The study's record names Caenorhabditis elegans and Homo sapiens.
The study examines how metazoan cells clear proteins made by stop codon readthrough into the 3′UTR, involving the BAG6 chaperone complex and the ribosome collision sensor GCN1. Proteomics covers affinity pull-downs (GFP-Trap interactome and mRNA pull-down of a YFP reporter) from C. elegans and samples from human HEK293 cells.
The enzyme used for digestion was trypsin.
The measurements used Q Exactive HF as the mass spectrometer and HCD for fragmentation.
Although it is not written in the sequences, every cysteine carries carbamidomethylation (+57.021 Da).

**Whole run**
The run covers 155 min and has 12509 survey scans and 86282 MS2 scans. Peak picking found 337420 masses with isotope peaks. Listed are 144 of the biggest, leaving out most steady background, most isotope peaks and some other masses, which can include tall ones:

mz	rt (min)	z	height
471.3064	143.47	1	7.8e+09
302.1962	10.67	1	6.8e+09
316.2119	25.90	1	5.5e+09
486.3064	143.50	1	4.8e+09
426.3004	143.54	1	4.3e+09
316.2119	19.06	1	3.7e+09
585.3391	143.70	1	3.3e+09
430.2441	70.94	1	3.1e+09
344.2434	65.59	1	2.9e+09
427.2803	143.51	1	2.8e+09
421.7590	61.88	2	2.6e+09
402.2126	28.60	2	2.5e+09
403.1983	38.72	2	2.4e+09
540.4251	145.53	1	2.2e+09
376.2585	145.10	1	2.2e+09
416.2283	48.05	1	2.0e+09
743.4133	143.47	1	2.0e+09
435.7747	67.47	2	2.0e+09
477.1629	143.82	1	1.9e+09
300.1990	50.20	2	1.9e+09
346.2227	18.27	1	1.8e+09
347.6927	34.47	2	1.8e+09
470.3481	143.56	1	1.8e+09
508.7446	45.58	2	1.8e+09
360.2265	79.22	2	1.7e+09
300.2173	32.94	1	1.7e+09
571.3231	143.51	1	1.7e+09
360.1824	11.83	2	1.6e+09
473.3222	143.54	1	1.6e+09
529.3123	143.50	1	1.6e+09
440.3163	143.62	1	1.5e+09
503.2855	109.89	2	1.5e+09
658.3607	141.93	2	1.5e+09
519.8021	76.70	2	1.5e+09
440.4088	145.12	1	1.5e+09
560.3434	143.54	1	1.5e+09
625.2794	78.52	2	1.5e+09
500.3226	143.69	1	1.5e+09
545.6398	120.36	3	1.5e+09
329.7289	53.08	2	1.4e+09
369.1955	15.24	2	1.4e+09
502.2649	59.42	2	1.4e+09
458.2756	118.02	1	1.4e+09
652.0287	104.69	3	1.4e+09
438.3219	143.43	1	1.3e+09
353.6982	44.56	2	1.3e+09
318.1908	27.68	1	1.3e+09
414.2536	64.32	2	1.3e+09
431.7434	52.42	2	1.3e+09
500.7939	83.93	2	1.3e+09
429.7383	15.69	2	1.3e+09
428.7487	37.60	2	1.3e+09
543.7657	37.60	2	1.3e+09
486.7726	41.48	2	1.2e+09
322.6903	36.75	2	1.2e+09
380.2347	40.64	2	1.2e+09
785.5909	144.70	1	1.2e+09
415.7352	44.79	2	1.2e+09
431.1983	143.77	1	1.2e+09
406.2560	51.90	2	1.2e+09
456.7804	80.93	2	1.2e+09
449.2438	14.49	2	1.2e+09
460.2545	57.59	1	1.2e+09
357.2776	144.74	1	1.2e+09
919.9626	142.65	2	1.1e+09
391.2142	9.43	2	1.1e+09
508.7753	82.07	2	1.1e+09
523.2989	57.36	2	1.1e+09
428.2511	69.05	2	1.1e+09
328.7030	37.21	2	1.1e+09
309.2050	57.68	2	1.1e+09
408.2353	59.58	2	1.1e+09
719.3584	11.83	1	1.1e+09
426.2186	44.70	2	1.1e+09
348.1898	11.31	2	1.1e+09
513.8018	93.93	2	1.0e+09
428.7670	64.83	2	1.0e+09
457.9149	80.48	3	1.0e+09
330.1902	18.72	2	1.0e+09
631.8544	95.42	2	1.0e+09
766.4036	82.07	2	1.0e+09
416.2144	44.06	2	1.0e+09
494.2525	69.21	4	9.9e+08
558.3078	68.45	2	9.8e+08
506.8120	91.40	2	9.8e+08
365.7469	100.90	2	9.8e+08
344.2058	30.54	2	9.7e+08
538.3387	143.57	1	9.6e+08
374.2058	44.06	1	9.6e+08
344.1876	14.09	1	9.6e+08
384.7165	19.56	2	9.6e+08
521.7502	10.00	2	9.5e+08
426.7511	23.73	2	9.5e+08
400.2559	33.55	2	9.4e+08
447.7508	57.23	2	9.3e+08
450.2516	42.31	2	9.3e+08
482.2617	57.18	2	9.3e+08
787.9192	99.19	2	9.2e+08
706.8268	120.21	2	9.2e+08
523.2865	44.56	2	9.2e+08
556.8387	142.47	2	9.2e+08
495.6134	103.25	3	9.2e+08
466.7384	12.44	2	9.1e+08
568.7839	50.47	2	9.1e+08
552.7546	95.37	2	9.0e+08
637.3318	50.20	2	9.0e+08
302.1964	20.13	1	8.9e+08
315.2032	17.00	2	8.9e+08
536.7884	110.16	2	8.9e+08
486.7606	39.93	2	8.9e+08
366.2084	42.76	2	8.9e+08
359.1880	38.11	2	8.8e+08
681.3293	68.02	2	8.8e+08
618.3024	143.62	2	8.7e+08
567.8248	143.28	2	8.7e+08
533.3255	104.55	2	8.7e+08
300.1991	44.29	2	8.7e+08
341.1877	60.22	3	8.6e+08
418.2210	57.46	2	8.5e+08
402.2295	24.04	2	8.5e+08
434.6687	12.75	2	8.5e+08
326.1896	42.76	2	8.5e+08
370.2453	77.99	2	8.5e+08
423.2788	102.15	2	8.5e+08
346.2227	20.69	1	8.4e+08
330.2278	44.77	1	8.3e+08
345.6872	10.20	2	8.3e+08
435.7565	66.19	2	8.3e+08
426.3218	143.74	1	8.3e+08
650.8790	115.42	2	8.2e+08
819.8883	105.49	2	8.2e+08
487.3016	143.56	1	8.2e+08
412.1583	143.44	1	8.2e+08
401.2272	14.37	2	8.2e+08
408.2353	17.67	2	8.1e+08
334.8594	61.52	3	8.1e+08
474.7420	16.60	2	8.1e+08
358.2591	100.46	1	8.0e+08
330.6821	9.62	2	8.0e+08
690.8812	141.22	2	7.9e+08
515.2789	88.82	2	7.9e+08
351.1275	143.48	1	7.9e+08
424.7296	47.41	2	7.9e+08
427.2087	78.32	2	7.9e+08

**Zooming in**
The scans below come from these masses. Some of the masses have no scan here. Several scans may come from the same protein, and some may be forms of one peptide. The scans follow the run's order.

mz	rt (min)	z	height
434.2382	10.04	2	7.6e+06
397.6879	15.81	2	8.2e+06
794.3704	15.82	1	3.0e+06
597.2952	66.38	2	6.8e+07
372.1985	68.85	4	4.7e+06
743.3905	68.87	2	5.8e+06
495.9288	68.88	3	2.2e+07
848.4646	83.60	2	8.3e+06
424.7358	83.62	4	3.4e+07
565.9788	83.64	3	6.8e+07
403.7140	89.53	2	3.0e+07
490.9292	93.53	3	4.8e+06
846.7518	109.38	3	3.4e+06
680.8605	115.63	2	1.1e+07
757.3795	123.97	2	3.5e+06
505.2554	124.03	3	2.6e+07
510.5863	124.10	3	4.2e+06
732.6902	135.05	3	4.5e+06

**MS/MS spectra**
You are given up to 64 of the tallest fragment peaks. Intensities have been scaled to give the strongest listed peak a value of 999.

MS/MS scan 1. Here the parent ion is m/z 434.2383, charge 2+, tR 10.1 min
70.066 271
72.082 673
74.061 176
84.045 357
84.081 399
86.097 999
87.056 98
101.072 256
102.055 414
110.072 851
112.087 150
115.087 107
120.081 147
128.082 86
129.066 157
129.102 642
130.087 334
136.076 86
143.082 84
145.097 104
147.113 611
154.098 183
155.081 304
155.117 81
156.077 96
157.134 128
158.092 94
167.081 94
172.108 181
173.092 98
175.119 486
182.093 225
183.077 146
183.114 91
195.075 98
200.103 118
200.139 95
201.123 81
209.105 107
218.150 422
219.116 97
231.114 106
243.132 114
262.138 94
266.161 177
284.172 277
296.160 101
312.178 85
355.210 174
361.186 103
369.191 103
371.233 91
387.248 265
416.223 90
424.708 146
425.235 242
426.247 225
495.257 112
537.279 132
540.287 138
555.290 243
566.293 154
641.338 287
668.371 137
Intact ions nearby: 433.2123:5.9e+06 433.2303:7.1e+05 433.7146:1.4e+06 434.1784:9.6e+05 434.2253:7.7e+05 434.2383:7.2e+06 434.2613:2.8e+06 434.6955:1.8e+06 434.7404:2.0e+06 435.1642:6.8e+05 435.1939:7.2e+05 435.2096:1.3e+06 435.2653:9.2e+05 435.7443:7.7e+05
Labelled peaks:
| m/z | ion |
|---|---|
| 86.097 | imm L/I |
| 110.072 | imm H |
| 129.102 | y1-H2O |
| 147.113 | y1 |
| 102.055 | imm E |
| 84.081 | imm K-NH3 |
| 84.045 | imm E-H2O |
| 130.087 | y1-NH3 |
| 284.172 | y2 |
| 101.072 | a1 |
| 555.290 | y5 |
| 425.235 | parent-H2O²⁺ |
| 182.093 | b2-H2O |
| 426.247 | y4 |
| 172.108 | a2 |
| 266.161 | y2-H2O |
| 355.210 | y3 |
| 566.293 | b6-H2O |
| 183.077 | b2-NH3 |
| 668.371 | y6 |
| 537.279 | y5-H2O |
| 200.103 | b2 |
| 243.132 | LE internal |
| 495.257 | b5-H2O |
| 115.087 | AA-CO internal |
| 209.105 | AH internal |
| 361.186 | b7²⁺ |
| 296.160 | b3-NH3 |
| 143.082 | AA internal |
Putative IDs:
  QALEAAHK, probability 99%

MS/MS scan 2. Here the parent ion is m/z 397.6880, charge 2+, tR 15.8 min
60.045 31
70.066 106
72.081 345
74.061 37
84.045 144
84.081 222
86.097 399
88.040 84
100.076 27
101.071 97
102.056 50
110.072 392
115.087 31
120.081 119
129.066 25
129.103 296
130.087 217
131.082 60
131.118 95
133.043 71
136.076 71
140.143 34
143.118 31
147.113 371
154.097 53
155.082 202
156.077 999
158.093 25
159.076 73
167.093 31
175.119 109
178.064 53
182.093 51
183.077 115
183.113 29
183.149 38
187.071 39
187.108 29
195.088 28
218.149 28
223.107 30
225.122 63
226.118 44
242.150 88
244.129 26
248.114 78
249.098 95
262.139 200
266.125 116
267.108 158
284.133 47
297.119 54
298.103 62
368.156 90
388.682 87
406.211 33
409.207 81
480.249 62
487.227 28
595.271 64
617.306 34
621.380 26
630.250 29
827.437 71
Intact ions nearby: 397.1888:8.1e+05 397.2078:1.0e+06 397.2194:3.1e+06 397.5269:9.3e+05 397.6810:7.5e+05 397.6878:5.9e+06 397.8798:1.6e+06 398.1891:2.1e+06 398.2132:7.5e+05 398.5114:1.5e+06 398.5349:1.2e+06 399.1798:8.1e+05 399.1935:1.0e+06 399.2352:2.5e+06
Labelled peaks:
| m/z | ion |
|---|---|
| 147.113 | y1 |
| 129.103 | y1-H2O |
| 84.081 | imm K-NH3 |
| 130.087 | y1-NH3 |
| 262.139 | y2 |
| 84.045 | imm Q-NH3 |
| 120.081 | imm F |
| 183.077 | b2-NH3 |
| 101.071 | a1 |
| 368.156 | b4-H2O |
| 388.682 | parent-H2O²⁺ |
| 88.040 | imm D |
| 409.207 | y3 |
| 595.271 | y5 |
| 298.103 | b3-NH3 |
| 480.249 | y4 |
| 297.119 | b3-H2O |
| 182.093 | b2-H2O |
| 630.250 | b6-H2O |
| 244.129 | y2-H2O |
Putative IDs:
  QADAFDK, probability 99%

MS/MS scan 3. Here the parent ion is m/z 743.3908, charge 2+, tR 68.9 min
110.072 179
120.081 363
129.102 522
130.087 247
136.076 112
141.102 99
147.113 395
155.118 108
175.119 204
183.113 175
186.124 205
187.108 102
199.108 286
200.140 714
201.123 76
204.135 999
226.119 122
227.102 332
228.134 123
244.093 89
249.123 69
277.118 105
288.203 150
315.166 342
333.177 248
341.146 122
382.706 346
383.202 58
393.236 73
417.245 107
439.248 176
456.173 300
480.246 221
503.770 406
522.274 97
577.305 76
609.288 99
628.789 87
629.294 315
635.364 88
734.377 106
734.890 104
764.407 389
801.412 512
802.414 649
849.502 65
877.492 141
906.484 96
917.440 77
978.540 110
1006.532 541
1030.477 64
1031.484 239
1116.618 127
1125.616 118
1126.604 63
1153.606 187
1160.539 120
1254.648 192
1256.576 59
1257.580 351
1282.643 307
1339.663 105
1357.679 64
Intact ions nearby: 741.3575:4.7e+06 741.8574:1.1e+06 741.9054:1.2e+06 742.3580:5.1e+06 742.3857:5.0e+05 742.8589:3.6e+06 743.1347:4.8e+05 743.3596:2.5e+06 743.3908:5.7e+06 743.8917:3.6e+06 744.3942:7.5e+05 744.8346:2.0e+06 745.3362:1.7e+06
Labelled peaks:
| m/z | ion |
|---|---|
| 204.135 | y2 |
| 1006.532 | b8 |
| 129.102 | y1-H2O |
| 503.770 | b8²⁺ |
| 147.113 | y1 |
| 764.407 | b6 |
| 120.081 | imm F |
| 382.706 | b6²⁺ |
| 315.166 | y3-H2O |
| 1282.643 | b10 |
| 333.177 | y3 |
| 130.087 | y1-NH3 |
| 480.246 | y4 |
| 186.124 | y2-H2O |
| 1254.648 | a10 |
| 1153.606 | b9 |
| 110.072 | imm H |
| 439.248 | b7²⁺ |
| 877.492 | b7 |
| 978.540 | a8 |
| 734.377 | parent-H2O²⁺ |
| 1339.663 | b11 |
| 277.118 | EF internal |
| 187.108 | y2-NH3 |
| 609.288 | y5 |
| 522.274 | b4 |
| 635.364 | b5 |
| 577.305 | b9²⁺ |
| 393.236 | b3 |
| 249.123 | EF-CO internal |
Putative IDs:
  RVHELEIEFEGK, probability 99%

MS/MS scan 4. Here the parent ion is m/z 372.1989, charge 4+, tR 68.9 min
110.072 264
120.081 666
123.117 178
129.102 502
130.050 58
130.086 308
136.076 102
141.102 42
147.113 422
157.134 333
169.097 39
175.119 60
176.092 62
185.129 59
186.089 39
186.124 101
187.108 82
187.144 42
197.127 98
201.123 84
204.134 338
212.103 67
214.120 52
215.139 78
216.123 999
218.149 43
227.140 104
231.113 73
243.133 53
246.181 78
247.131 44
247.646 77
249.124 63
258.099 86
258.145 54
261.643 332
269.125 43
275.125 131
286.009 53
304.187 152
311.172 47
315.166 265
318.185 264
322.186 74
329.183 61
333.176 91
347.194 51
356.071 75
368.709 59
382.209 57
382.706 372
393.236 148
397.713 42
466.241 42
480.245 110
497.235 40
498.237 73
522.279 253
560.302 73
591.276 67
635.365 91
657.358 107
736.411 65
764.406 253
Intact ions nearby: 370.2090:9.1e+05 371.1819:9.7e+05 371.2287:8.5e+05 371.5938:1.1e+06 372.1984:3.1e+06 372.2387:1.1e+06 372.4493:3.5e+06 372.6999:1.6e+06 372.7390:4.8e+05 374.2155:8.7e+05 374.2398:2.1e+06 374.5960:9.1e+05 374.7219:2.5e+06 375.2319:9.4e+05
The same neutral mass as scan 3, in a different charge state and at about the same time. The peaks in common include scan 3's b4, b5, b6, b6²⁺, y1, y2, y3 and y4.
Labelled peaks:
| m/z | ion |
|---|---|
| 120.081 | b2-NH3²⁺ |
| 129.102 | y1-H2O |
| 147.113 | y1 |
| 382.706 | b6²⁺ |
| 204.134 | y2 |
| 261.643 | b4²⁺ |
| 130.086 | y1-NH3 |
| 315.166 | y3-H2O |
| 110.072 | imm H |
| 318.185 | b5²⁺ |
| 522.279 | b4 |
| 764.406 | b6 |
| 393.236 | b3 |
| 480.245 | y4 |
| 186.124 | y2-H2O |
| 635.365 | b5 |
| 333.176 | y3 |
| 187.108 | y2-NH3 |
| 215.139 | EL-CO internal |
| 591.276 | y5-H2O |
| 736.411 | a6 |
| 243.133 | EL internal |
Putative IDs:
  RVHELEIEFEGK, probability 99%

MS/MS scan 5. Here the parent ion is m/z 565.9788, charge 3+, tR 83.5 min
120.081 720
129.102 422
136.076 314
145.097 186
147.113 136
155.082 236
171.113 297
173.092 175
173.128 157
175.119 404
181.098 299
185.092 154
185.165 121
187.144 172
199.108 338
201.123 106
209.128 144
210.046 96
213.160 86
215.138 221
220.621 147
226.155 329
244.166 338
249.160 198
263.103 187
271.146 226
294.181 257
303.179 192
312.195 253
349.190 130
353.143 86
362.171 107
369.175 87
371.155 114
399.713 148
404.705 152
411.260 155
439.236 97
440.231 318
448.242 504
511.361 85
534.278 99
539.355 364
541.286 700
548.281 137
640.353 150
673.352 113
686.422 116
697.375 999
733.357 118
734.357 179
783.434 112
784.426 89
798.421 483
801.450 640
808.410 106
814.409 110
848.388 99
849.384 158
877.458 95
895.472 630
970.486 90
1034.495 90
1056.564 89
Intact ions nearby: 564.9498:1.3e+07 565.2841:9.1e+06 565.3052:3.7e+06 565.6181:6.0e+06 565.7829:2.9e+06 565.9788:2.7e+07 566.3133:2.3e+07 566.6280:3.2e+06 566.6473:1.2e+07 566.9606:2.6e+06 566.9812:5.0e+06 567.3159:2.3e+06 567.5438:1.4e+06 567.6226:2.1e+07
Labelled peaks:
| m/z | ion |
|---|---|
| 697.375 | y6 |
| 120.081 | imm F |
| 541.286 | y4 |
| 801.450 | b7 |
| 895.472 | y8 |
| 448.242 | y8²⁺ |
| 798.421 | y7 |
| 175.119 | y1 |
| 539.355 | b5 |
| 199.108 | PT internal |
| 226.155 | b2 |
| 440.231 | y3 |
| 181.098 | PT-H2O internal |
| 171.113 | PT-CO internal |
| 271.146 | y4²⁺ |
| 215.138 | TL internal |
| 303.179 | y2 |
| 263.103 | FD internal |
| 187.144 | TL-CO internal |
| 173.128 | VT-CO internal |
| 411.260 | PTLV internal |
| 640.353 | y5 |
| 399.713 | y7²⁺ |
| 220.621 | y3²⁺ |
| 209.128 | b2-NH3 |
| 349.190 | y6²⁺ |
| 185.165 | LV-CO internal |
| 686.422 | b6 |
| 371.155 | DPTG internal |
| 673.352 | PTLVFD internal |
| 783.434 | b7-H2O |
| 362.171 | VFD internal |
| 201.123 | VT internal |
| 439.236 | y8-H2O²⁺ |
| 877.458 | y8-H2O |
| 1056.564 | b10 |
| 213.160 | LV internal |
| 511.361 | a5 |
Putative IDs:
  KPTLVFDPTGVTHQR, probability 99%

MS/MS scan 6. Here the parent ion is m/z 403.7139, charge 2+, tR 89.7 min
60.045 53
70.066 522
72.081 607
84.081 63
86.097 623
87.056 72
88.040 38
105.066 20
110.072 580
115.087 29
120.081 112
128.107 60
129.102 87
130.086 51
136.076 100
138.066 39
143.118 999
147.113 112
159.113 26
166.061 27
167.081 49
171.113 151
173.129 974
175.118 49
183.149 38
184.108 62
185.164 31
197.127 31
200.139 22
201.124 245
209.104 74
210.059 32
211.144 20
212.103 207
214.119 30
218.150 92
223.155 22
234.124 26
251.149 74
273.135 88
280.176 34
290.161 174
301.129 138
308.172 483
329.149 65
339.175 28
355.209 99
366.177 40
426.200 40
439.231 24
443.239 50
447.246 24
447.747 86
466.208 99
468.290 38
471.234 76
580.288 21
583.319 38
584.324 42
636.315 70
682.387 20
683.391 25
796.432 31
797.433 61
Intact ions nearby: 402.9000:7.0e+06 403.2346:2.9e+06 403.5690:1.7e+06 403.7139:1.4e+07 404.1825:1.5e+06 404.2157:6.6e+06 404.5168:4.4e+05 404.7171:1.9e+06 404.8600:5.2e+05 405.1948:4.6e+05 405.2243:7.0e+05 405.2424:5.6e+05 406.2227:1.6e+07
Labelled peaks: no ion series assigned
Putative IDs: no peptide assigned
Seems to contain ions of: SILPNVDIHAK (3+), giving y1 147.113, b2 201.124, y2 218.150, y3 355.209, y4 468.290, y5 583.319, y6 682.387, y7 796.432

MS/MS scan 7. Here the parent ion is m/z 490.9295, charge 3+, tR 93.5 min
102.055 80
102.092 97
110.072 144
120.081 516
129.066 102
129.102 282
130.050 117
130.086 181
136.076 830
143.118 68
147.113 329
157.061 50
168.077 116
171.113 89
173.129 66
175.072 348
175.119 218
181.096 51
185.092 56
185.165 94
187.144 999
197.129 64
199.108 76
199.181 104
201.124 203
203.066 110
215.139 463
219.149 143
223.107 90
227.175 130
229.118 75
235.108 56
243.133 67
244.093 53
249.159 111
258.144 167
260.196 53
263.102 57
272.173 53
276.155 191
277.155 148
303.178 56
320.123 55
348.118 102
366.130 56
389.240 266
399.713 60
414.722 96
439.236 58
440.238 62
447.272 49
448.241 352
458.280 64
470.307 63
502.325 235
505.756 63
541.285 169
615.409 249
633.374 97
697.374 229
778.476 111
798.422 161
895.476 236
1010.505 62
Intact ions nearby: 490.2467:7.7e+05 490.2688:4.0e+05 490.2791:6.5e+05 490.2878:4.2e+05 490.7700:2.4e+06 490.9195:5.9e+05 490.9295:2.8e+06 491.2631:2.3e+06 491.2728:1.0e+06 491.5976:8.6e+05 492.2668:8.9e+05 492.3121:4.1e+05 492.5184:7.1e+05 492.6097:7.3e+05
Compared with scan 5, this peptide measures about 225.15 Da lighter. Shared peaks include that scan's y2, y3, y4, y6, y7, y7²⁺, y8 and y8²⁺.
Labelled peaks:
| m/z | ion |
|---|---|
| 187.144 | a2 |
| 120.081 | imm F |
| 215.139 | b2 |
| 448.241 | y8²⁺ |
| 895.476 | y8 |
| 697.374 | y6 |
| 175.119 | y1 |
| 541.285 | y4 |
| 258.144 | TGV internal |
| 798.422 | y7 |
| 110.072 | imm H |
| 197.129 | b2-H2O |
| 505.756 | y9²⁺ |
| 440.238 | y3 |
| 1010.505 | y9 |
| 399.713 | y7²⁺ |
| 439.236 | y8-H2O²⁺ |
| 303.178 | y2 |
Putative IDs:
  TLVFDPTGVTHQR, probability 99%

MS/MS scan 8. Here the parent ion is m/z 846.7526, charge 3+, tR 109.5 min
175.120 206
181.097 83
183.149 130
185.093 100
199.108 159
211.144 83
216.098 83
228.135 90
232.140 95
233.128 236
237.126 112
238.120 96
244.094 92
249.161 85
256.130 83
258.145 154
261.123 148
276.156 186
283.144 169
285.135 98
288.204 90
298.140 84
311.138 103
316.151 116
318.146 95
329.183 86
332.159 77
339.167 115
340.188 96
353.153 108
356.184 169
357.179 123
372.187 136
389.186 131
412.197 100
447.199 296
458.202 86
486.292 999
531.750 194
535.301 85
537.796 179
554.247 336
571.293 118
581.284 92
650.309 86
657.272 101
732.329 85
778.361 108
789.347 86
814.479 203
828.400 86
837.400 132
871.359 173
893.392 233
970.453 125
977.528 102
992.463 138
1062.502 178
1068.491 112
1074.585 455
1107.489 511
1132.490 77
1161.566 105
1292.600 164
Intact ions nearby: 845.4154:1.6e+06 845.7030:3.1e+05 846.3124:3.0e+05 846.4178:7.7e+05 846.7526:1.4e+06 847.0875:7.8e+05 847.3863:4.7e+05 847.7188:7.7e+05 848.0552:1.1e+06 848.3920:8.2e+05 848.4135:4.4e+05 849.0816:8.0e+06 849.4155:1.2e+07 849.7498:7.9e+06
Labelled peaks:
| m/z | ion |
|---|---|
| 486.292 | y4 |
| 1107.489 | b10 |
| 1074.585 | y10 |
| 554.247 | b10²⁺ |
| 447.199 | b8²⁺ |
| 233.128 | PY-CO internal |
| 893.392 | b8 |
| 276.156 | y2 |
| 537.796 | y10²⁺ |
| 356.184 | b3-H2O |
| 199.108 | PT internal |
| 258.145 | y2-H2O |
| 261.123 | PY internal |
| 992.463 | b9 |
| 389.186 | PYGA internal |
| 183.149 | IP-CO internal |
| 357.179 | PTGT internal |
| 778.361 | b7 |
| 977.528 | y9 |
| 285.135 | HF internal |
| 238.120 | PTG-H2O internal |
| 340.188 | PIE internal |
| 318.146 | PYG internal |
| 244.094 | GAD internal |
| 650.309 | b5 |
| 329.183 | GASI internal |
| 732.329 | b14²⁺ |
| 211.144 | IP internal |
| 216.098 | GAS internal |
| 181.097 | PT-H2O internal |
| 256.130 | PTG internal |
Putative IDs:
  HVHFEGADVDPTGTPYGASIPIEK with an M+1 precursor, probability 90%

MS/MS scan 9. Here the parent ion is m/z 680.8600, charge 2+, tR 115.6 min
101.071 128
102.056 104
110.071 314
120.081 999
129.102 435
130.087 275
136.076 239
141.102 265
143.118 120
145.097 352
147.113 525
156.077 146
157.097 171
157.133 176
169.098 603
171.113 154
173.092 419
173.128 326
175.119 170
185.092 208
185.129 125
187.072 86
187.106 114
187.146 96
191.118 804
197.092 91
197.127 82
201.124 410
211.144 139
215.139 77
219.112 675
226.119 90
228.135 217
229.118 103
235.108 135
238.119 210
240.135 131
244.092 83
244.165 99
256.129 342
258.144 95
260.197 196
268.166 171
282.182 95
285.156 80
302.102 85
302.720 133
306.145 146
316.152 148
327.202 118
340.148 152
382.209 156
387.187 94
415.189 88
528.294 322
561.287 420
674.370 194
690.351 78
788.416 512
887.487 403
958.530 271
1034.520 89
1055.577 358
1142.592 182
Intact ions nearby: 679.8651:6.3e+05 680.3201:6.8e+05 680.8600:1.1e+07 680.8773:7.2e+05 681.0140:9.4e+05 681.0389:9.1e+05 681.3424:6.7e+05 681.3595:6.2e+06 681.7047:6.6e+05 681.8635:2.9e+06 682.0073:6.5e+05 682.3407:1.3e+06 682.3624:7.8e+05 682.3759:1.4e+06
Labelled peaks:
| m/z | ion |
|---|---|
| 120.081 | imm F |
| 191.118 | a2 |
| 219.112 | b2 |
| 169.098 | PA internal |
| 147.113 | y1 |
| 788.416 | y7 |
| 129.102 | y1-H2O |
| 561.287 | y5 |
| 887.487 | y8 |
| 1055.577 | y10 |
| 256.129 | SPA internal |
| 528.294 | y10²⁺ |
| 130.087 | y1-NH3 |
| 958.530 | y9 |
| 141.102 | PA-CO internal |
| 228.135 | NI internal |
| 238.119 | SPA-H2O internal |
| 185.092 | SP internal |
| 260.197 | y2 |
| 674.370 | y6 |
| 1142.592 | y11 |
| 157.097 | SP-CO internal |
| 268.166 | PAV internal |
| 382.209 | PAVN internal |
| 171.113 | AV internal |
| 306.145 | b3 |
| 235.108 | FS internal |
| 143.118 | AV-CO internal |
| 327.202 | VNI internal |
| 102.056 | imm E |
| 285.156 | AVN internal |
Putative IDs:
  AFSPAVNIGDELK, probability 99%

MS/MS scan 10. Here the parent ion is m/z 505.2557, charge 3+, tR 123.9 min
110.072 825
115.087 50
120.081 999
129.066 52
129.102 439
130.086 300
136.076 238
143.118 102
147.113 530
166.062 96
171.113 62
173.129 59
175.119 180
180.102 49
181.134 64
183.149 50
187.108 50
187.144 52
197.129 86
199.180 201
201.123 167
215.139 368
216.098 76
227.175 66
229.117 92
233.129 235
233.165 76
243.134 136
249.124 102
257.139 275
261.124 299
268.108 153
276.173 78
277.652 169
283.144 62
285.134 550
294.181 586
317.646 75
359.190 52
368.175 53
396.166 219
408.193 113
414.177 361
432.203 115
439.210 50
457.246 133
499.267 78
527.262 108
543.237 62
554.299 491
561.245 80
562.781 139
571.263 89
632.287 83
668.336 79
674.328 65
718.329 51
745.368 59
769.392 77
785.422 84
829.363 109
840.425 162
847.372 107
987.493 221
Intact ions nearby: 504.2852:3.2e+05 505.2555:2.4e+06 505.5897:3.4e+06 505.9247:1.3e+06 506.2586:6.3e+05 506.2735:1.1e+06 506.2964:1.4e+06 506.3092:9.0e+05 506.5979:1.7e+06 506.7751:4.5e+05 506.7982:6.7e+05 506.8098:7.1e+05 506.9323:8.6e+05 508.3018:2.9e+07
Labelled peaks:
| m/z | ion |
|---|---|
| 120.081 | imm F |
| 110.072 | imm H |
| 294.181 | y2 |
| 285.134 | FH internal |
| 147.113 | y1 |
| 554.299 | y4 |
| 129.102 | y1-H2O |
| 215.139 | a2 |
| 414.177 | EFH internal |
| 130.086 | y1-NH3 |
| 261.124 | PY internal |
| 257.139 | FH-CO internal |
| 136.076 | imm Y |
| 233.129 | PY-CO internal |
| 987.493 | y8 |
| 396.166 | EFH-H2O internal |
| 277.652 | y4²⁺ |
| 840.425 | y7 |
| 562.781 | y9²⁺ |
| 243.134 | b2 |
| 457.246 | y3 |
| 432.203 | FHF internal |
| 408.193 | PYF internal |
| 527.262 | b4 |
| 561.245 | EFHF internal |
| 668.336 | y5 |
| 499.267 | a4 |
| 276.173 | y2-H2O |
| 769.392 | y6 |
| 216.098 | TN internal |
| 674.328 | b5 |
| 745.368 | b6 |
Putative IDs:
  IEFHFATNPYFK, probability 99%

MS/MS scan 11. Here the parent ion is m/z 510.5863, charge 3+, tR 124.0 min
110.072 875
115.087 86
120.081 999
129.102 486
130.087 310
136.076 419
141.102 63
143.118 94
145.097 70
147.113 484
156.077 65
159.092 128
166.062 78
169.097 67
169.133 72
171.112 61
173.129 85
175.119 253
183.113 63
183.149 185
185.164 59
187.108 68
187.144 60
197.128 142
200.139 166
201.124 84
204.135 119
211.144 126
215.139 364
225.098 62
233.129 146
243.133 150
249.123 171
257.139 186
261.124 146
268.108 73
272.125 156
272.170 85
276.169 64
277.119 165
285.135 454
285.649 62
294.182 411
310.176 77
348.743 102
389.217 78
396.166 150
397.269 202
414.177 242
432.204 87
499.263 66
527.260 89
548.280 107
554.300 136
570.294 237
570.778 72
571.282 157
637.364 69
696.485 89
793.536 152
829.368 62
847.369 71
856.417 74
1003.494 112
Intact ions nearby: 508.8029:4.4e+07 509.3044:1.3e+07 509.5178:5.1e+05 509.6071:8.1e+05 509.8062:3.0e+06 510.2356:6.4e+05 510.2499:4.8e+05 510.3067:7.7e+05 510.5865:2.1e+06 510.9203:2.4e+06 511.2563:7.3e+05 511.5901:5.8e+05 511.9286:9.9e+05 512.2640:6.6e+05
Against scan 10, this peptide measures about 15.99 Da heavier. Shared peaks include that scan's b2, b4, y1 and y2. Moved by the same mass, divided by the ion's charge: scan 10's y4 to 570.294, y4²⁺ to 285.649, y7 to 856.417, y8 to 1003.494, y9²⁺ to 570.778.
Labelled peaks:
| m/z | ion |
|---|---|
| 120.081 | imm F |
| 110.072 | imm H |
| 129.102 | y1-H2O |
| 147.113 | y1 |
| 285.135 | FH internal |
| 136.076 | imm Y |
| 294.182 | y2 |
| 215.139 | a2 |
| 130.087 | y1-NH3 |
| 414.177 | EFH internal |
| 570.294 | y4 |
| 257.139 | FH-CO internal |
| 249.123 | EF-CO internal |
| 277.119 | EF internal |
| 396.166 | EFH-H2O internal |
| 243.133 | b2 |
| 1003.494 | y8 |
| 527.260 | b4 |
| 432.204 | FHF internal |
| 856.417 | y7 |
| 570.778 | y9²⁺ |
| 499.263 | a4 |
| 276.169 | y2-H2O |
| 285.649 | y4²⁺ |
Putative IDs:
  IEFHFATNP(+15.99)YFK, probability 70%

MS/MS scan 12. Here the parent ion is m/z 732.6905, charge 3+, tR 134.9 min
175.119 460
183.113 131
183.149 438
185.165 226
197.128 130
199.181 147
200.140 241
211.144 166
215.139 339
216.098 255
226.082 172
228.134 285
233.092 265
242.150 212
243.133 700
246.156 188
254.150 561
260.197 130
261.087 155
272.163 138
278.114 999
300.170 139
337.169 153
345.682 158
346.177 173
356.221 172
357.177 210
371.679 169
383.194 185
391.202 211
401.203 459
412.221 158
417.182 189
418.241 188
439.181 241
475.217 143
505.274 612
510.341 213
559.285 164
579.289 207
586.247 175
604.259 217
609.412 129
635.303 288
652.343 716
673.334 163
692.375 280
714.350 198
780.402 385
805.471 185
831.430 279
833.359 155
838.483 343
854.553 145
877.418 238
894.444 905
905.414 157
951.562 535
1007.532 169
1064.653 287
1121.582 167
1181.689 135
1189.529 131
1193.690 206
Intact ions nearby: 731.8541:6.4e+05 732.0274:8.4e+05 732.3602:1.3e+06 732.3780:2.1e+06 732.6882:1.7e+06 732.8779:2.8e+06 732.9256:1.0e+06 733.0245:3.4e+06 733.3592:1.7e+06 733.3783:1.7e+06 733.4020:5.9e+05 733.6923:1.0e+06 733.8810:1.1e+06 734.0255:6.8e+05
Labelled peaks:
| m/z | ion |
|---|---|
| 894.444 | y8 |
| 652.343 | y6 |
| 505.274 | y5 |
| 175.119 | y1 |
| 183.149 | a2 |
| 780.402 | y7 |
| 877.418 | y8-NH3 |
| 357.177 | LEN internal |
| 418.241 | y4 |
| 246.156 | y2 |
| 1007.532 | y9 |
| 1121.582 | y10 |
| 211.144 | b2 |
| 559.285 | b5 |
| 673.334 | b6 |
| 412.221 | b4 |
| 833.359 | b7 |
| 300.170 | y3-NH3 |
| 1189.529 | b10 |
Putative IDs:
  PISNFNCLENINQFSTAAR, probability 99%

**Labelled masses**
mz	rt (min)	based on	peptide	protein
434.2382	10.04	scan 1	QALEAAHK	adh-5
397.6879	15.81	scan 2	QADAFDK	uaf-2
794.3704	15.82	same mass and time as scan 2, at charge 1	QADAFDK	uaf-2
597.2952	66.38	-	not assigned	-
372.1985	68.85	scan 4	RVHELEIEFEGK	nap-1
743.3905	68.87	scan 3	RVHELEIEFEGK	nap-1
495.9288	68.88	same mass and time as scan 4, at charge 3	RVHELEIEFEGK	nap-1
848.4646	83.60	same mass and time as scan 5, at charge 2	KPTLVFDPTGVTHQR	Cytochrome c oxidase subunit 4 (P90860)
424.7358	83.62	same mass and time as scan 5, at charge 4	KPTLVFDPTGVTHQR	Cytochrome c oxidase subunit 4 (P90860)
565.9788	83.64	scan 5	KPTLVFDPTGVTHQR	Cytochrome c oxidase subunit 4 (P90860)
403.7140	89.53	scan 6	not assigned	-
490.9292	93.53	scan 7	TLVFDPTGVTHQR	Cytochrome c oxidase subunit 4 (P90860)
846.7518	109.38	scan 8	HVHFEGADVDPTGTPYGASIPIEK with an M+1 precursor	suox-1
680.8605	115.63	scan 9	AFSPAVNIGDELK	suox-1
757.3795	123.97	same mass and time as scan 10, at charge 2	IEFHFATNPYFK	nap-1
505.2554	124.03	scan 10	IEFHFATNPYFK	nap-1
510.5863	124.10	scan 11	IEFHFATNP(+15.99)YFK (uncertain)	nap-1, if the peptide is right
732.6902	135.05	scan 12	PISNFNCLENINQFSTAAR	cpn-4

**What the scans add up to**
- Scans 3, 4 and 10: 2 peptides of Nucleosome assembly protein 1-like 1 (nap-1, Q19007). These scans cover residues 50-61 and 158-169 of its 316 residues. Scan 11 may belong here too.
- Scans 5 and 7: 2 peptides of Cytochrome c oxidase subunit 4 (CELE_F36A2.7, P90860). These scans cover residues 132-146 of its 167 residues.
- Scans 8 and 9: 2 peptides of sulfite oxidase (suox-1, Q9XTQ8). These scans cover residues 309-332 and 394-406 of its 541 residues.